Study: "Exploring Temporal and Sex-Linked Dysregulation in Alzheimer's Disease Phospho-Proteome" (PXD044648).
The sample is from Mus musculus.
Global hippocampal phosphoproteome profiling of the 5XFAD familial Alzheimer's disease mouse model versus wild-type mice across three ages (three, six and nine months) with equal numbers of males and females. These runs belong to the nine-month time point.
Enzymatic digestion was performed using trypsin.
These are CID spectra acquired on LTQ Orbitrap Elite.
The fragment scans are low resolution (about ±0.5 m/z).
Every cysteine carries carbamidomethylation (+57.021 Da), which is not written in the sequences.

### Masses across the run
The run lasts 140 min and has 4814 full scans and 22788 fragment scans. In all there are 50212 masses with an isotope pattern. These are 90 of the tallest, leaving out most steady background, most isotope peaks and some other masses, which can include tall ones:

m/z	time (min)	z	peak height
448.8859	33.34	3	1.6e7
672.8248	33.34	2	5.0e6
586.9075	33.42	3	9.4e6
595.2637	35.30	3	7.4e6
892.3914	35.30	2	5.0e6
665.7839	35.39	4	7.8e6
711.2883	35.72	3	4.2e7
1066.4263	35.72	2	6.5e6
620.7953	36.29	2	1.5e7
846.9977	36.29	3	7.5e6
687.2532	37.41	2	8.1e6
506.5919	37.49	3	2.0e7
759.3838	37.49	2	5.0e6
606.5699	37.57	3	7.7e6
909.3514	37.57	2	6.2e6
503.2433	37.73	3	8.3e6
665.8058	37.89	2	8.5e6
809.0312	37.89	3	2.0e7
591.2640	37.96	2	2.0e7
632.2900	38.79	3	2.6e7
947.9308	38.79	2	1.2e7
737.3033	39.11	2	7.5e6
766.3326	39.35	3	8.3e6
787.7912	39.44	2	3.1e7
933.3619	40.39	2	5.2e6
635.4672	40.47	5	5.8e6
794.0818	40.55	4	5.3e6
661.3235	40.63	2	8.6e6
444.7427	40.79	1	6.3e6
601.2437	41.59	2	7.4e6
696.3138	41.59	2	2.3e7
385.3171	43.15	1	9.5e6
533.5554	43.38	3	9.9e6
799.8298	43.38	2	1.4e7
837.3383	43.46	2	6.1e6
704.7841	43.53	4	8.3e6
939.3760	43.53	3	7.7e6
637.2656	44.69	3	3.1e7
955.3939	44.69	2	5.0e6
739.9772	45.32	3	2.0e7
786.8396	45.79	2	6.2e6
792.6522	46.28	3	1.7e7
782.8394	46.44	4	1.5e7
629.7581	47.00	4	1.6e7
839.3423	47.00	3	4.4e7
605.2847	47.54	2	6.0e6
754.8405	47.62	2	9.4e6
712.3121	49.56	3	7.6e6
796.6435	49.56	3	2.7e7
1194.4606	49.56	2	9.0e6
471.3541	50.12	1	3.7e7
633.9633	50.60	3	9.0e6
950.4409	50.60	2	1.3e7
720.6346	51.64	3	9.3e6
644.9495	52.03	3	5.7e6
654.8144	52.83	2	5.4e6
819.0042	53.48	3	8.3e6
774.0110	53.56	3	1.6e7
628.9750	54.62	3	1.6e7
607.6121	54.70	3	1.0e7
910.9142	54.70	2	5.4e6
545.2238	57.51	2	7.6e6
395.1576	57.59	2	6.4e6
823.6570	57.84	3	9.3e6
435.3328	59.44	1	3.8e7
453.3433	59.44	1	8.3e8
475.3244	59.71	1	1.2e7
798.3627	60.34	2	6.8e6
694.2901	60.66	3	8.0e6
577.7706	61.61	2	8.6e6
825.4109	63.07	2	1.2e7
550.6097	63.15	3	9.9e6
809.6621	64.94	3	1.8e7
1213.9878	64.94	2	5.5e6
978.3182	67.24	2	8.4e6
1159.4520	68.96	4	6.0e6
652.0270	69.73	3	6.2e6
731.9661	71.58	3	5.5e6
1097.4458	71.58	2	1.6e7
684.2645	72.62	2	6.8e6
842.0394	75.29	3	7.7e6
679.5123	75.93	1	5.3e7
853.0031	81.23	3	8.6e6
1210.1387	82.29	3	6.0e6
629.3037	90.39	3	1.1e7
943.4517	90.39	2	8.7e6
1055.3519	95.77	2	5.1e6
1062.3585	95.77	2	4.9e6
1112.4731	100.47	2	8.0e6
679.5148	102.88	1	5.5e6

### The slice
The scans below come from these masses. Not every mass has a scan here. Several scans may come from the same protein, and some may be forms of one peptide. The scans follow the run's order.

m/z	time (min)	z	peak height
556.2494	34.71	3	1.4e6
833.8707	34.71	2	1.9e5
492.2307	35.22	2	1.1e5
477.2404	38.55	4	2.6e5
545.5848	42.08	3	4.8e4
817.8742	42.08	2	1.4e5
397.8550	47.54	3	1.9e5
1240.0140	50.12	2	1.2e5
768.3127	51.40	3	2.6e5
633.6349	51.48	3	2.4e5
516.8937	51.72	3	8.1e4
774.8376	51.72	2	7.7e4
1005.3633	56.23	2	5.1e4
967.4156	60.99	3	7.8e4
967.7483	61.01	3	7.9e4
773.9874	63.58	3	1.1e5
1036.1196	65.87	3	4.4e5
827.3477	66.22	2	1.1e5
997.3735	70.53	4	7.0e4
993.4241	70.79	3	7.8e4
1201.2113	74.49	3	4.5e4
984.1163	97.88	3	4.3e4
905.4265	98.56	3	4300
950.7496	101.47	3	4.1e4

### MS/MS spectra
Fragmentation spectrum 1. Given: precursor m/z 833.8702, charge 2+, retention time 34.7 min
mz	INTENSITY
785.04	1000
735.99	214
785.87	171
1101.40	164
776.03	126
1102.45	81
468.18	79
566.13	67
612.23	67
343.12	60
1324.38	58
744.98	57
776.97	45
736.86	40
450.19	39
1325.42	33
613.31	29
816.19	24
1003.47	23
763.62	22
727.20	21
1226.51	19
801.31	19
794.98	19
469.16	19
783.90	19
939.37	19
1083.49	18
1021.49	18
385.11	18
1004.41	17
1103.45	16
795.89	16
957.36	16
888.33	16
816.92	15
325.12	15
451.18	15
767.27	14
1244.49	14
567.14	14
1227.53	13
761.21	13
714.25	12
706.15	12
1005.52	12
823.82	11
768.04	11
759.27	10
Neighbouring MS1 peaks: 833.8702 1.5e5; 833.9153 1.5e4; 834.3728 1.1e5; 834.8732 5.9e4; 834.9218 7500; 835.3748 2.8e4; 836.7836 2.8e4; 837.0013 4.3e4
Best match: AANKT[Phospho]PPKS[Phospho]PGDPAR - 99%
Source protein: Tubulin polymerization-promoting protein (Tppp, Q7TQD2)
Fragment assignments:
785.04: precursor-H3PO4²⁺
1101.40: y10
1102.45: y10 M+1
468.18: b5-H3PO4
566.13: b5
612.23: y6
343.12: y3
1324.38: b12
1325.42: b12 M+1
613.31: y6 M+1
1003.47: y10-H3PO4
1226.51: b12-H3PO4
469.16: b5-H3PO4 M+1
957.36: b9-H3PO4
888.33: b8
567.14: b5 M+1
1227.53: b12-H3PO4 M+1

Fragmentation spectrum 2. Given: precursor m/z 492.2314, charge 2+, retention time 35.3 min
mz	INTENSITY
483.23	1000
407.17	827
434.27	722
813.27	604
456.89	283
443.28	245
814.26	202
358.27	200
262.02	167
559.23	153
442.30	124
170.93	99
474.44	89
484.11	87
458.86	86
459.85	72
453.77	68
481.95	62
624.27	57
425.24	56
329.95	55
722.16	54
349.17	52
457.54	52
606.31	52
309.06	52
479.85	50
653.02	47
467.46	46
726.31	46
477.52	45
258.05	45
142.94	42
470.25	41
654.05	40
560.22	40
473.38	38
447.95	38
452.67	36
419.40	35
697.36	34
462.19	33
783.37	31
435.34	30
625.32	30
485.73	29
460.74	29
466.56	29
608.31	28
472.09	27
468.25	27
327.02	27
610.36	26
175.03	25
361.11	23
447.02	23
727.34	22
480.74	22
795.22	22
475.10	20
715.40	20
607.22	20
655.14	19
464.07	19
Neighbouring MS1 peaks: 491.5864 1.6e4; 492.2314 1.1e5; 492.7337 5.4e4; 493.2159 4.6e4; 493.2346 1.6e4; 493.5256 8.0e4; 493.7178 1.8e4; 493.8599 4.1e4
Best match: AVSS[Phospho]PTVSR - 98%
Source protein: Tubulin polymerization-promoting protein (Tppp, Q7TQD2)
Fragment assignments:
483.23: precursor-H2O²⁺
407.17: y7²⁺
813.27: y7
456.89: y8²⁺
443.28: precursor-H3PO4²⁺
358.27: y7-H3PO4²⁺
262.02: y2
559.23: y5
170.93: b2
624.27: b7-H3PO4
722.16: b7
726.31: y6
258.05: b3
142.94: a2
560.22: y5 M+1
462.19: y4
625.32: b7-H3PO4 M+1
327.02: b4-H3PO4
175.03: y1
361.11: y3
727.34: y6 M+1
795.22: y7-H2O
715.40: y7-H3PO4

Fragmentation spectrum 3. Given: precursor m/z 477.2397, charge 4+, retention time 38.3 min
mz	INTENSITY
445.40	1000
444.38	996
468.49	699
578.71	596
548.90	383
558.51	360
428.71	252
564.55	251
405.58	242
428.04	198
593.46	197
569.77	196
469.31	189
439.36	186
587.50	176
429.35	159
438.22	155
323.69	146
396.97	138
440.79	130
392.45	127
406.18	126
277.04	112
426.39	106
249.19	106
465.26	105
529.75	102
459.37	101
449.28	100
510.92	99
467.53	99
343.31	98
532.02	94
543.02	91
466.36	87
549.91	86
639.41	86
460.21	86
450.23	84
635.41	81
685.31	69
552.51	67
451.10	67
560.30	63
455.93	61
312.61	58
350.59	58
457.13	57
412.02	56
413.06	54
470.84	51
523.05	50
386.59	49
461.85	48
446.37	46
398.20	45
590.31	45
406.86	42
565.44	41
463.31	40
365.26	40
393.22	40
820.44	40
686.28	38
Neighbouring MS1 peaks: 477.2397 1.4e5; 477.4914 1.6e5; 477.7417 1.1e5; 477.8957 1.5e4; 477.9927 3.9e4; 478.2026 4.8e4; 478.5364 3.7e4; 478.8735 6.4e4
Best match: no peptide assigned

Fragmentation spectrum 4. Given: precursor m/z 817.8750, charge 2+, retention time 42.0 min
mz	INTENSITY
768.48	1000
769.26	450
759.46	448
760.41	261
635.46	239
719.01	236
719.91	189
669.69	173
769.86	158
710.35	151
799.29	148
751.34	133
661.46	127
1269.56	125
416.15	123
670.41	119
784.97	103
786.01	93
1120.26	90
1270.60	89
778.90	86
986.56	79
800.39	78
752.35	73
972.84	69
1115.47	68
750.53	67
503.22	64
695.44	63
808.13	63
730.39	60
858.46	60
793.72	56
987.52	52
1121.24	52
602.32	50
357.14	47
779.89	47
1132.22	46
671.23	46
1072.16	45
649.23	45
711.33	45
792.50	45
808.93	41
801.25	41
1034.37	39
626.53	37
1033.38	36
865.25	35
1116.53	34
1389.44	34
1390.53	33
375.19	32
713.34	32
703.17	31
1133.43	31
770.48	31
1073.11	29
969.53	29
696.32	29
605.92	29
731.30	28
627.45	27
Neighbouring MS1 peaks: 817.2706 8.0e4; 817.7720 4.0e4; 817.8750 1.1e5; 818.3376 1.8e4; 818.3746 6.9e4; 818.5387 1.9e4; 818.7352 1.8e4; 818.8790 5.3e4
Best match: TPS[Phospho]PGEQQQVQEVK - 95%
Source protein: Small membrane A-kinase anchor protein (Q9CPS8)
Fragment assignments:
768.48: precursor-H3PO4²⁺
759.46: b7-H2O
760.41: b7-H2O M+1
635.46: y11²⁺
719.01: y12²⁺
1269.56: y11
1270.60: y11 M+1
986.56: y8
503.22: y4
730.39: y6
858.46: y7
987.52: y8 M+1
602.32: y5
357.14: y3-H2O
649.23: b6
1034.37: b10-H3PO4
1033.38: b9
1389.44: b12
375.19: y3
713.34: y6-NH3
969.53: y8-NH3
731.30: y6 M+1

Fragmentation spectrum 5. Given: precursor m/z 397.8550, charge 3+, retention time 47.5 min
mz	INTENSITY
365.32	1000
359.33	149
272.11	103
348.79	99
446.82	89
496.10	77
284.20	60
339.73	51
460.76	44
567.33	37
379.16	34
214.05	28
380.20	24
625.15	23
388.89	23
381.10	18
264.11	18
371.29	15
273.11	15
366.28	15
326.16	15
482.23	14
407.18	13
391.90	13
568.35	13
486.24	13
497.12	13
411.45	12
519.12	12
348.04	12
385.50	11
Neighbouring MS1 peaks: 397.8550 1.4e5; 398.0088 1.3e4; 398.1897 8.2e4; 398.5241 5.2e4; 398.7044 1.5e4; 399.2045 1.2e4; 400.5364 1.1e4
Best match: [Acetyl]-EY[Phospho]LVGHVPR - 45%
Source protein: Uncharacterized protein (1700084C06Rik, Q9CVQ5), if the peptide is right
Fragment assignments:
272.11: y2
460.76: b7²⁺

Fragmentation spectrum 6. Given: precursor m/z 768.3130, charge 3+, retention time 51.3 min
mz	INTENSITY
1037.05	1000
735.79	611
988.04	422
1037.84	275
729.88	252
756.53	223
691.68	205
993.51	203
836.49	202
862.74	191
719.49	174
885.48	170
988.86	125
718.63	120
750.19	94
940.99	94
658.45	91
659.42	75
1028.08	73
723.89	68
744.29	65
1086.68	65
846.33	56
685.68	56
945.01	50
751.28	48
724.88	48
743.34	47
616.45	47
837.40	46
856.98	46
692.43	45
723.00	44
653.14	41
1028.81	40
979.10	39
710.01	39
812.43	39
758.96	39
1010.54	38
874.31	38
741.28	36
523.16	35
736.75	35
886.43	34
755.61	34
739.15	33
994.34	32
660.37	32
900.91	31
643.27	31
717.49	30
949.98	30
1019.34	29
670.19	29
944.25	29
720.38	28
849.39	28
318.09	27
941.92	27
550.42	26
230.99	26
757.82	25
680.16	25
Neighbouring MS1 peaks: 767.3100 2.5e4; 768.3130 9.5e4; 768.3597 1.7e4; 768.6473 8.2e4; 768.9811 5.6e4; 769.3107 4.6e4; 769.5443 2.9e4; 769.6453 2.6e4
Best match: MVSSEGS[Phospho]TESEHLEGMEAGQK - 55% or MVSSEGSTES[Phospho]EHLEGMEAGQK - 30% or MVSSEGST[Phospho]ESEHLEGMEAGQK - 10%
Source protein: Liprin-alpha-2 (Ppfia2, Q8BSS9)
Fragment assignments, taking the likeliest candidate:
1037.05: y19²⁺
735.79: precursor-H3PO4³⁺
988.04: y19-H3PO4²⁺ or b9
691.68: y19³⁺
993.51: y18²⁺
836.49: y16-H3PO4²⁺
885.48: y16²⁺
718.63: b13-H2O²⁺ or y20-H2O³⁺
940.99: y17-H2O²⁺
658.45: y12²⁺
1086.68: y20²⁺
743.34: b14-H3PO4²⁺
856.98: y15²⁺
723.00: y13²⁺
900.91: y17-H3PO4²⁺
949.98: y17²⁺
849.39: y8
318.09: b3
550.42: y10²⁺
230.99: b2

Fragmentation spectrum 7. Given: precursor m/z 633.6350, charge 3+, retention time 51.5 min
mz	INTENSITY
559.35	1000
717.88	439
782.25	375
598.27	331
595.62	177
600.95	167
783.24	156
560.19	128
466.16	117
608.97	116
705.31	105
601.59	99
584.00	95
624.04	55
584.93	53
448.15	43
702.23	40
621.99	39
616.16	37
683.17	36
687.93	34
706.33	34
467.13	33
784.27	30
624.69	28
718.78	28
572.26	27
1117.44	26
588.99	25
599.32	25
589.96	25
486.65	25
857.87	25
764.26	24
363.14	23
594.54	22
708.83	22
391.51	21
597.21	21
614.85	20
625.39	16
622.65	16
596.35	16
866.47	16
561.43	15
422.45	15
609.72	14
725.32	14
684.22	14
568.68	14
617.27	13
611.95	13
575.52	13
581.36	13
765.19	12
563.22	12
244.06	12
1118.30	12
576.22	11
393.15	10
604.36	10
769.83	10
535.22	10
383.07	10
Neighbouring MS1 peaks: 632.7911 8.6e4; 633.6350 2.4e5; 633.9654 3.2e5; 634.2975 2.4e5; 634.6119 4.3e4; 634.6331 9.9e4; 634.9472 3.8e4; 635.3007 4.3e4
Best match: SPPDQSAVPNT[Phospho]PPSTPVK - 75% or SPPDQSAVPNTPPST[Phospho]PVK - 10%
Source protein: Alpha-adducin (Add1, Q9QYC0)
Fragment assignments, taking the likeliest candidate:
559.35: y10²⁺
782.25: b8
595.62: y12-H3PO4²⁺
600.95: precursor-H3PO4³⁺
783.24: b8 M+1
608.97: y11²⁺
683.17: b7
687.93: y13²⁺
1117.44: y10
764.26: b8-H2O
684.22: b7 M+1
765.19: b8-H2O M+1
1118.30: y10 M+1

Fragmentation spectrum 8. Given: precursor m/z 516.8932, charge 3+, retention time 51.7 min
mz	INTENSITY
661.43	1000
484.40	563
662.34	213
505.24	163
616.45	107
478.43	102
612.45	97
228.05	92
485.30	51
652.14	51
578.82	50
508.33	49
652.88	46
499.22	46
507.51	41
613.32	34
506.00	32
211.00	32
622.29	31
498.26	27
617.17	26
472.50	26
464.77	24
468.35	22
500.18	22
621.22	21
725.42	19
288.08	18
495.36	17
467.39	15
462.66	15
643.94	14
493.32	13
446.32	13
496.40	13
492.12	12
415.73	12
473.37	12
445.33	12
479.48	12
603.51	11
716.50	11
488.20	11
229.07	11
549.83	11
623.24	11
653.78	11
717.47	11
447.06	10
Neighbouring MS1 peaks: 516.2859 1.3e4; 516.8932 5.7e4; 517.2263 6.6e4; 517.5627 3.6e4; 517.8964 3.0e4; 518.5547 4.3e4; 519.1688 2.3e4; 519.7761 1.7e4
Best match: VQPHGS[Phospho]LEQCWK - 90%
Source protein: Histamine H3 receptor (Hrh3, P58406)
Fragment assignments:
661.43: y10²⁺
484.40: precursor-H3PO4³⁺
612.45: y10-H3PO4²⁺ or y9²⁺
228.05: b2
464.77: b8²⁺
621.22: y4

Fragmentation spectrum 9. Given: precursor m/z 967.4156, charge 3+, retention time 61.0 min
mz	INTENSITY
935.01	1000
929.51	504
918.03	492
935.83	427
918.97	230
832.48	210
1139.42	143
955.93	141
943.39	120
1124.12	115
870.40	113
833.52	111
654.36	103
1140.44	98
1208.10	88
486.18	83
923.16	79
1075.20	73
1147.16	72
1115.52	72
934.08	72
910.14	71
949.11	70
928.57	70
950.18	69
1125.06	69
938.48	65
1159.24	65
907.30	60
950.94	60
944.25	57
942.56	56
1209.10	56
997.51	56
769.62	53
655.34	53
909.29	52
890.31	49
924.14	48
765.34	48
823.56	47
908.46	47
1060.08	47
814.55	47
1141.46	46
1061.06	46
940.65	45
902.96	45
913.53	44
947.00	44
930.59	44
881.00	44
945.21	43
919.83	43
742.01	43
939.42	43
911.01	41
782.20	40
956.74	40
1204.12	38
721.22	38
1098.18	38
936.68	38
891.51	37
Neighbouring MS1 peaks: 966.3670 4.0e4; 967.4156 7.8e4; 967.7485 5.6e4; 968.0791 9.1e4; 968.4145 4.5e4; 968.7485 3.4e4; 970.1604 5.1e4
Best match: NGADHLLADAYSGHDGS[Phospho]PEMQPAPQNK - 85% or NGADHLLADAYS[Phospho]GHDGSPEMQPAPQNK - 5%
Source protein: NMDA receptor synaptonuclear signaling and neuronal migration factor (Nsmf, Q99NF2)
Fragment assignments, taking the likeliest candidate:
935.01: precursor-H3PO4³⁺
929.51: y26³⁺ or b18²⁺
832.48: b17-H3PO4²⁺
1139.42: y10
1124.12: b21²⁺
654.36: y6
1140.44: y10 M+1
1208.10: b23²⁺
486.18: y4
907.30: b9
997.51: y18²⁺
655.34: y6 M+1
721.22: b7

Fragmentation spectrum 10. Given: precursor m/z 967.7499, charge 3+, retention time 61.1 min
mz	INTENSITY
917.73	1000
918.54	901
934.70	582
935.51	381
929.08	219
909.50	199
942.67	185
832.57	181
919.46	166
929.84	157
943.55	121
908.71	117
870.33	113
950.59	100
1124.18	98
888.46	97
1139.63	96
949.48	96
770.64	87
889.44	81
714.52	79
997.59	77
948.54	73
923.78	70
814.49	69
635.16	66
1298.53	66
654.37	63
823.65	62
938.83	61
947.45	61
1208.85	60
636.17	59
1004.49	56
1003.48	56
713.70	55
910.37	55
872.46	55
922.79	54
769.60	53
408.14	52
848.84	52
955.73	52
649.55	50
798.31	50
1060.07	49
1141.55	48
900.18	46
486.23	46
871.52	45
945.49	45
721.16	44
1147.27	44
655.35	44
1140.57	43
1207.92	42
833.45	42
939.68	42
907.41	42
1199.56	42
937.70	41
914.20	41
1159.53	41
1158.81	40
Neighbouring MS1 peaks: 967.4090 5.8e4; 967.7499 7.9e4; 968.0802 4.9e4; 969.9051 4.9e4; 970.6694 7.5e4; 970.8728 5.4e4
Best match: NGADHLLADAYSGHDGS[Phospho]PEMQPAPQNK with an M+1 precursor - 80% or NGADHLLADAYS[Phospho]GHDGSPEMQPAPQNK with an M+1 precursor - 10%
Source protein: NMDA receptor synaptonuclear signaling and neuronal migration factor (Nsmf, Q99NF2)
Fragment assignments, taking the likeliest candidate:
934.70: precursor-H3PO4³⁺
832.57: b17-H3PO4²⁺
950.59: a10
1124.18: b21²⁺
1139.63: y10
997.59: y18²⁺
948.54: y18-H3PO4²⁺
654.37: y6
1060.07: b20²⁺
1141.55: b11
486.23: y4
945.49: b19-H3PO4²⁺
1140.57: y10 M+1
907.41: b9

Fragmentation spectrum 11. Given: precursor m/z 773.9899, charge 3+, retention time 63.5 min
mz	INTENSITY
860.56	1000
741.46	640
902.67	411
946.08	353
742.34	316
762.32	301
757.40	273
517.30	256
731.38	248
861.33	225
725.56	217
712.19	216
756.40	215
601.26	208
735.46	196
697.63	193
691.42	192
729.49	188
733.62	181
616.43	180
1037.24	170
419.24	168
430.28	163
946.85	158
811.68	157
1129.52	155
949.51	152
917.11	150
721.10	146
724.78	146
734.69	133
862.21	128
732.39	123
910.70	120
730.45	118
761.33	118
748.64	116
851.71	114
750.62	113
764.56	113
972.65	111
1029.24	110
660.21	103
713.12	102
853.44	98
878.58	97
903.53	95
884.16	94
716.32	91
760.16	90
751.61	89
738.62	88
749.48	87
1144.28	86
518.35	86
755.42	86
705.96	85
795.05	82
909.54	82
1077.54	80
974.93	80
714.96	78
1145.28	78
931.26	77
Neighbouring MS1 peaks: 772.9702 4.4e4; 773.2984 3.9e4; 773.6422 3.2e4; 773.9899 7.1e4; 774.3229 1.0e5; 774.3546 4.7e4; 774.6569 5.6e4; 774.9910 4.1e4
Best match: S[Phospho]NSLDDSTEDVQSMDVSPVSK - 50% or SNS[Phospho]LDDSTEDVQSMDVSPVSK - 45%
Source protein: MAP7 domain-containing protein 2 (Map7d2, A2AG50)
Fragment assignments, taking the likeliest candidate:
741.46: precursor-H3PO4³⁺
902.67: b16²⁺
946.08: b17²⁺
517.30: y5
731.38: y7
712.19: b6
616.43: y6
430.28: y4
949.51: y9
732.39: y7 M+1
761.33: y14²⁺
1029.24: b9
713.12: b6 M+1
1144.28: b10
518.35: y5 M+1
1077.54: y10
1145.28: b10 M+1
931.26: b9-H3PO4

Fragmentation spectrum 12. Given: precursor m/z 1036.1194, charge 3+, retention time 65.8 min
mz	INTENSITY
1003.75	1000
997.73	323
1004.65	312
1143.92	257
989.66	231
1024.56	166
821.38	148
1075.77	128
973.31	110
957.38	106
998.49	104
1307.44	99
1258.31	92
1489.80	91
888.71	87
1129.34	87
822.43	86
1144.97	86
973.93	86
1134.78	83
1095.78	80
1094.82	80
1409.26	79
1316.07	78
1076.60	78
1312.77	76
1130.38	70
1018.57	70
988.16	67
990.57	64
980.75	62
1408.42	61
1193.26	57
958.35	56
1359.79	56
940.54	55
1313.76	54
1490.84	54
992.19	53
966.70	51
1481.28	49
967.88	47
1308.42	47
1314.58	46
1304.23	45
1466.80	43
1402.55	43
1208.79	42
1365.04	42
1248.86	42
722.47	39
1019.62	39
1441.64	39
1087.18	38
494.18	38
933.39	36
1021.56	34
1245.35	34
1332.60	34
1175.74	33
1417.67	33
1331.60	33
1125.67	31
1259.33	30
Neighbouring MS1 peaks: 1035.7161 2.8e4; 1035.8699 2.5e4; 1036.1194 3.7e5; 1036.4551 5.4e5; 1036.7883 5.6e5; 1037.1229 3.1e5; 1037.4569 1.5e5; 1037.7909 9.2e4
Best match: KYSDVEVPASVTGHSFASDGDSGTCS[Phospho]PLR - 80% or KYSDVEVPASVTGHSFASDGDS[Phospho]GTCSPLR - 10% or KYSDVEVPASVTGHSFASDGDSGT[Phospho]CSPLR - 10%
Source protein: Alpha-adducin (Add1, Q9QYC0)
Fragment assignments, taking the likeliest candidate:
1003.75: precursor-H3PO4³⁺
1143.92: y22²⁺ or y23-H3PO4²⁺
989.66: b19²⁺ or b9
821.38: b7
1075.77: b21²⁺
957.38: y8
1307.44: y25²⁺
1489.80: y28²⁺
888.71: b17²⁺
1129.34: y10
822.43: b7 M+1
1134.78: y22-H2O²⁺ or y22-NH3²⁺
1312.77: b26-H3PO4²⁺
1130.38: y10 M+1
1193.26: y23²⁺
958.35: y8 M+1
1466.80: b28²⁺
1402.55: y13
1208.79: y24-H3PO4²⁺
722.47: b6
494.18: b4
1332.60: y12 M+1
1175.74: b11
1417.67: b28-H3PO4²⁺
1331.60: y12

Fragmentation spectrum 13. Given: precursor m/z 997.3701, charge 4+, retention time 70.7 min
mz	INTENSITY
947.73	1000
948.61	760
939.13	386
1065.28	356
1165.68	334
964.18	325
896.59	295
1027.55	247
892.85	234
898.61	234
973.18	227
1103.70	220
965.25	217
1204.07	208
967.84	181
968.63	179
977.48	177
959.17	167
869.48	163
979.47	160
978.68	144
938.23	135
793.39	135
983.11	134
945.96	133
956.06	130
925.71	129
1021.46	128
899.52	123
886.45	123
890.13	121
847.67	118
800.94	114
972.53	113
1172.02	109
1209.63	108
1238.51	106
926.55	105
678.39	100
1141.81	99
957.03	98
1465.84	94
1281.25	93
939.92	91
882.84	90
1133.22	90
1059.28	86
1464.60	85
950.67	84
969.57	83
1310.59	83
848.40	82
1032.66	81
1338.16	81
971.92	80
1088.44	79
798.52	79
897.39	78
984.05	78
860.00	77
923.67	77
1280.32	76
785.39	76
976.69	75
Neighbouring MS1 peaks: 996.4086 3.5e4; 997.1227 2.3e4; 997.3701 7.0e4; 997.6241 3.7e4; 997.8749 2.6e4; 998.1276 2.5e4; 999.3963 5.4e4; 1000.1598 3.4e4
Best match: ADTS[Phospho]HDSRDSSDLQSS[Phospho]HCTLDEACEDLDWDTEK with an M+1 precursor - 5% or ADTSHDSRDSS[Phospho]DLQSS[Phospho]HCTLDEACEDLDWDTEK with an M+1 precursor - 5% or ADTS[Phospho]HDSRDSSDLQS[Phospho]SHCTLDEACEDLDWDTEK with an M+1 precursor - 5% or ADTSHDSRDSS[Phospho]DLQS[Phospho]SHCTLDEACEDLDWDTEK with an M+1 precursor - 5%
Source protein: NMDA receptor synaptonuclear signaling and neuronal migration factor (Nsmf, Q99NF2), if the peptide is right
Fragment assignments, taking the likeliest candidate:
1065.28: b9 or b27³⁺
1165.68: b29³⁺
1103.70: y18-H3PO4²⁺ or b28³⁺
793.39: y6
925.71: b16²⁺
1021.46: y8
1238.51: b21²⁺
678.39: y5
1310.59: y10
798.52: b14²⁺
860.00: b23-H3PO4³⁺

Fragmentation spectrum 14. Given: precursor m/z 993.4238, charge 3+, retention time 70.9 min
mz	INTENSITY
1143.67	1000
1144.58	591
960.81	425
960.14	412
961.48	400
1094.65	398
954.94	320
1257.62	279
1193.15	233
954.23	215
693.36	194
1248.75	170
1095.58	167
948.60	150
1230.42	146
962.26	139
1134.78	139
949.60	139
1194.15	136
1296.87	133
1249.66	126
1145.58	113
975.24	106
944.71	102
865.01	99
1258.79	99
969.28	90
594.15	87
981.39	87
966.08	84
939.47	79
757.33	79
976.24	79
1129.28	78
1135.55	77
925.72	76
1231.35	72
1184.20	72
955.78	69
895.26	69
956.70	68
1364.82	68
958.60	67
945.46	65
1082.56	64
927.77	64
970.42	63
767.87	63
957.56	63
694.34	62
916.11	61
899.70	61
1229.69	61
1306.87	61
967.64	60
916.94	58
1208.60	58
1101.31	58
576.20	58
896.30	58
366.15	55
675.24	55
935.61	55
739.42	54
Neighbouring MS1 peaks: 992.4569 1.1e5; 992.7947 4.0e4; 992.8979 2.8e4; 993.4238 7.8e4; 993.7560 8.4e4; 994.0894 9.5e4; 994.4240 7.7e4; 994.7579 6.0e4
Best match: YSDVEVPASVTGHSFASDGDSGTCS[Phospho]PLR - 85% or YSDVEVPASVTGHSFASDGDS[Phospho]GTCSPLR - 5% or YSDVEVPASVTGHSFASDGDSGT[Phospho]CSPLR - 5%
Source protein: Alpha-adducin (Add1, Q9QYC0)
Fragment assignments, taking the likeliest candidate:
1143.67: y22²⁺
960.81: precursor-H3PO4³⁺
1094.65: y22-H3PO4²⁺ or y21²⁺
1257.62: y24²⁺
1193.15: y23²⁺
954.23: b19²⁺
693.36: b6
1248.75: b25-H3PO4²⁺ or y24-H2O²⁺
948.60: b9
594.15: b5
1129.28: y10
1364.82: y26²⁺
916.11: y17²⁺
1208.60: y24-H3PO4²⁺
576.20: b5-H2O
366.15: b3
675.24: b6-H2O

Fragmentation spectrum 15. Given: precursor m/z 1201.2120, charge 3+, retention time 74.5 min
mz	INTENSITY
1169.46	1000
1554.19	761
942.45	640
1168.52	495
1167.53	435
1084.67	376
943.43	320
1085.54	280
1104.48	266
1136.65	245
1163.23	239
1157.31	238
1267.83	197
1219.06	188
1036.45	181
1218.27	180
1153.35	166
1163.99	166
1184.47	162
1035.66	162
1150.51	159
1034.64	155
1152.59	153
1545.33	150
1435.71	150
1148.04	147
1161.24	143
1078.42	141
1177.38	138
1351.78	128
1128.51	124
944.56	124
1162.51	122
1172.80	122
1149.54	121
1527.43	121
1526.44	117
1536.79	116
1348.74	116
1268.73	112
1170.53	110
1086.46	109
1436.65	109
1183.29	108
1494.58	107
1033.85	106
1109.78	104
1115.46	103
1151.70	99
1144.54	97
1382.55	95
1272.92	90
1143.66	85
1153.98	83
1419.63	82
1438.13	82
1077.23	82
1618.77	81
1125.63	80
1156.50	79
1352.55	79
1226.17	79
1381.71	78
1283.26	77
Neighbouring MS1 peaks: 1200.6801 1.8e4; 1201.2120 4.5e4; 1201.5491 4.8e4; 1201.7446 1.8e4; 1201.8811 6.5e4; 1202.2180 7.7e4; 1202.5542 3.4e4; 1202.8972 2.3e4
Best match: GPSPLVTM[Oxidation]TPAVPAVT[Phospho]PVDEESSDGEPDQEAVQR - 35% or GPSPLVTM[Oxidation]TPAVPAVTPVDEES[Phospho]SDGEPDQEAVQR - 15% or GPSPLVTM[Oxidation]TPAVPAVTPVDEESS[Phospho]DGEPDQEAVQR - 5%
Source protein: Serine/threonine-protein kinase SIK3 (Sik3, Q6P4S6), if the peptide is right
Fragment assignments, taking the likeliest candidate:
1169.46: y21²⁺
942.45: y8
1168.52: precursor-H3PO4³⁺
1167.53: b12
1084.67: y19²⁺
943.43: y8 M+1
1136.65: b22²⁺
1267.83: y23²⁺
1218.27: y22²⁺
1351.78: y25²⁺
1128.51: y10
1526.44: y28²⁺

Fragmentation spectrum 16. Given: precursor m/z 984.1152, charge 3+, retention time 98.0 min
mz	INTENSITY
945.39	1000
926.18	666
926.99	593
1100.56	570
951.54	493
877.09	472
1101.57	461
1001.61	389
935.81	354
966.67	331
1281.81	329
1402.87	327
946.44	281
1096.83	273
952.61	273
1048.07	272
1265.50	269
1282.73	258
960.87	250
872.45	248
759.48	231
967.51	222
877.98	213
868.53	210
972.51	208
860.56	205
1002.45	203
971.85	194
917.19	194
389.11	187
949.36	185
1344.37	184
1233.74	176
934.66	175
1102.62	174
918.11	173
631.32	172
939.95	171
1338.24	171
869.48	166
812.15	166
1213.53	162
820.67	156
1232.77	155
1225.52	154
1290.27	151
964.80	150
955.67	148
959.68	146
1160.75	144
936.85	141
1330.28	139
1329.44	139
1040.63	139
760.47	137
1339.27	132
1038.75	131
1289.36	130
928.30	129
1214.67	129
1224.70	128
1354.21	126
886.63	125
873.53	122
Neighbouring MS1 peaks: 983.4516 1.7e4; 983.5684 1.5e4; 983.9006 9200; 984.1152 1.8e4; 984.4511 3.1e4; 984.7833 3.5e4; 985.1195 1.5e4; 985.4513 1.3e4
Best match: RLSNGS[Phospho]IDS[Phospho]TDDTSQIVELQELLEK - 10% or RLS[Phospho]NGSIDS[Phospho]TDDTSQIVELQELLEK - 10% or RLSNGS[Phospho]IDSTDDTS[Phospho]QIVELQELLEK - 10% or RLSNGSIDS[Phospho]TDDTS[Phospho]QIVELQELLEK - 10%
Source protein: Liprin-alpha-2 (Ppfia2, Q8BSS9), if the peptide is right
Fragment assignments, taking the likeliest candidate:
926.18: b16²⁺
1100.56: y9
951.54: precursor-H3PO4³⁺
877.09: b16-H3PO4²⁺
1101.57: y9 M+1
1001.61: y8
966.67: b17-H2O²⁺
1281.81: b22²⁺
1402.87: b24²⁺
1096.83: b19²⁺
872.45: y7
759.48: y6
860.56: b15-H2O²⁺
1002.45: y8 M+1
389.11: y3
631.32: y5
1338.24: b23²⁺
1213.53: y10
820.67: b15-H3PO4²⁺
1232.77: b22-H3PO4²⁺
1160.75: b20²⁺
760.47: y6 M+1
1289.36: b23-H3PO4²⁺ or b11-NH3
1214.67: y10 M+1
873.53: y7 M+1

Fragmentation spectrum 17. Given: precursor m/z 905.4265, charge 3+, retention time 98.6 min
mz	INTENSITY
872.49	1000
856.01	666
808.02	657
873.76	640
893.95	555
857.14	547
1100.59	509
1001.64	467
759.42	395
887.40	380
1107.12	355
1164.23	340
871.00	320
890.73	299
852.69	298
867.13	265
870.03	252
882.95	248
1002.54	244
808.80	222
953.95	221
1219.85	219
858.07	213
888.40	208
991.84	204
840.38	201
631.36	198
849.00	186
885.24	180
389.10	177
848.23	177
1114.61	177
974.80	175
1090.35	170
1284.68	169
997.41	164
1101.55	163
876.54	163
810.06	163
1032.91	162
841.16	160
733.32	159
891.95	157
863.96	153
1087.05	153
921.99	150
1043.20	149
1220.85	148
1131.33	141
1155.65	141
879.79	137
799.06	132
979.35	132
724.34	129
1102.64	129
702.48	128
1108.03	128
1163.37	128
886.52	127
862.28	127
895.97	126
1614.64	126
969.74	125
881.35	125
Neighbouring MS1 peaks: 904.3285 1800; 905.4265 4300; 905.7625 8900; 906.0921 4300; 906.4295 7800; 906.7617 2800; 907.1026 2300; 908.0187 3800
Best match: LSNGS[Phospho]IDSTDDTSQIVELQELLEK - 35% or LS[Phospho]NGSIDSTDDTSQIVELQELLEK - 30% or LSNGSIDS[Phospho]TDDTSQIVELQELLEK - 15%
Source protein: Liprin-alpha-2 (Ppfia2, Q8BSS9), if the peptide is right
Fragment assignments, taking the likeliest candidate:
872.49: y7
808.02: b15²⁺
1100.59: y9
1001.64: y8
759.42: y6
1107.12: b20²⁺
1002.54: y8 M+1
631.36: y5
389.10: y3
1114.61: b21-H3PO4²⁺
974.80: y17²⁺
1284.68: b23²⁺
1101.55: y9 M+1
921.99: b17²⁺ or y16-H2O²⁺
799.06: b15-H2O²⁺
702.48: b14-H3PO4²⁺
1614.64: b15

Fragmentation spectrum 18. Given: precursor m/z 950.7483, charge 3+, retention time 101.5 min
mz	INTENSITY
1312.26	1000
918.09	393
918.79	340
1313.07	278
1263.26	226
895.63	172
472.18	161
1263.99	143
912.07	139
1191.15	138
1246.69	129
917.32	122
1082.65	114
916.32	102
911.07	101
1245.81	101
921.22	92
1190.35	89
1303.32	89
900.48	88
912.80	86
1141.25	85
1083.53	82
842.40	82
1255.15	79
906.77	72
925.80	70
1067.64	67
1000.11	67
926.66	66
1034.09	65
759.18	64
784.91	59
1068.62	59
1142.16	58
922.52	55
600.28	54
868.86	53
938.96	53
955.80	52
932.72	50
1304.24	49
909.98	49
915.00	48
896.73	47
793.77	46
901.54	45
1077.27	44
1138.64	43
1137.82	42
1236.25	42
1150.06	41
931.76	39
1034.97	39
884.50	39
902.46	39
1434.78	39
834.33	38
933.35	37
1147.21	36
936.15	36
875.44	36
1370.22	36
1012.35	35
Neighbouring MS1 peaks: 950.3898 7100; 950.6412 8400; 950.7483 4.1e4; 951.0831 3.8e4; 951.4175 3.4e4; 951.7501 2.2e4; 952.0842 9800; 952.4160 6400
Best match: NIDQSEFEGFS[Phospho]FVNS[Phospho]EFLKPEVK - 98%
Source protein: Isoform Beta-II of Protein kinase C beta type (Prkcb, P68404-2)
Fragment assignments:
1312.26: y21²⁺
918.09: precursor-H3PO4³⁺
1263.26: y21-H3PO4²⁺
895.63: y15-H3PO4²⁺
472.18: y4
1082.65: y17²⁺
916.32: y14²⁺
1245.81: y20-H2O²⁺
1190.35: b19²⁺ or y19²⁺
1303.32: b21²⁺ or y21-H2O²⁺
912.80: y22³⁺
1141.25: b19-H3PO4²⁺
600.28: y5
834.33: b7
1147.21: y18²⁺

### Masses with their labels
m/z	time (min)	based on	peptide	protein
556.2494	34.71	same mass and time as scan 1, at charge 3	AANKT[Phospho]PPKS[Phospho]PGDPAR	Tppp
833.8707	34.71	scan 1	AANKT[Phospho]PPKS[Phospho]PGDPAR	Tppp
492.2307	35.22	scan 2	AVSS[Phospho]PTVSR	Tppp
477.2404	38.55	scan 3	unknown	-
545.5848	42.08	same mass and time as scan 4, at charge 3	TPS[Phospho]PGEQQQVQEVK	Small membrane A-kinase anchor protein (Q9CPS8)
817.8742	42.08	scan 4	TPS[Phospho]PGEQQQVQEVK	Small membrane A-kinase anchor protein (Q9CPS8)
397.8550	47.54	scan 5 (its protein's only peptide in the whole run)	[Acetyl]-EY[Phospho]LVGHVPR (only a guess)	Uncharacterized protein (Q9CVQ5), if the peptide is right (rests on one peptide)
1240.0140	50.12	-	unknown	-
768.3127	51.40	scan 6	MVSSEGS[Phospho]TESEHLEGMEAGQK (site uncertain)	Ppfia2
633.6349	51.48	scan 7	SPPDQSAVPNT[Phospho]PPSTPVK (site uncertain)	Add1
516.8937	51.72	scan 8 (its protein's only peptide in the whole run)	VQPHGS[Phospho]LEQCWK	Hrh3 (rests on one peptide)
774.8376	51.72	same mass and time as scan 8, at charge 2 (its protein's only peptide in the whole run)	VQPHGS[Phospho]LEQCWK	Hrh3 (rests on one peptide)
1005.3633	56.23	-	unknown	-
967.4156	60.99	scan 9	NGADHLLADAYSGHDGS[Phospho]PEMQPAPQNK (site uncertain)	Nsmf
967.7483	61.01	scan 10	NGADHLLADAYSGHDGS[Phospho]PEMQPAPQNK with an M+1 precursor (site uncertain)	Nsmf
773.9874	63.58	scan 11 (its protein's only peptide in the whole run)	S[Phospho]NSLDDSTEDVQSMDVSPVSK (site uncertain)	Map7d2 (rests on one peptide)
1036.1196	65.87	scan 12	KYSDVEVPASVTGHSFASDGDSGTCS[Phospho]PLR (site uncertain)	Add1
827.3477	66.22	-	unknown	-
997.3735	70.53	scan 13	ADTS[Phospho]HDSRDSSDLQSS[Phospho]HCTLDEACEDLDWDTEK with an M+1 precursor (only a guess)	Nsmf, if the peptide is right
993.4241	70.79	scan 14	YSDVEVPASVTGHSFASDGDSGTCS[Phospho]PLR (site uncertain)	Add1
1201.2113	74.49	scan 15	GPSPLVTM[Oxidation]TPAVPAVT[Phospho]PVDEESSDGEPDQEAVQR (only a guess)	Sik3, if the peptide is right
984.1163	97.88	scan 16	RLSNGS[Phospho]IDS[Phospho]TDDTSQIVELQELLEK (only a guess)	Ppfia2, if the peptide is right
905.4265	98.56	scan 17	LSNGS[Phospho]IDSTDDTSQIVELQELLEK (only a guess)	Ppfia2, if the peptide is right
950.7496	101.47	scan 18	NIDQSEFEGFS[Phospho]FVNS[Phospho]EFLKPEVK	Prkcb

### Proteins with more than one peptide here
- Scans 1 and 2: 2 peptides of Tubulin polymerization-promoting protein (Tppp, Q7TQD2). These scans cover residues 11-25 and 156-164 of its 218 residues.
- Scans 7, 12 and 14: 3 peptides of Alpha-adducin (Add1, Q9QYC0). These scans cover residues 406-434 and 600-617 of its 735 residues.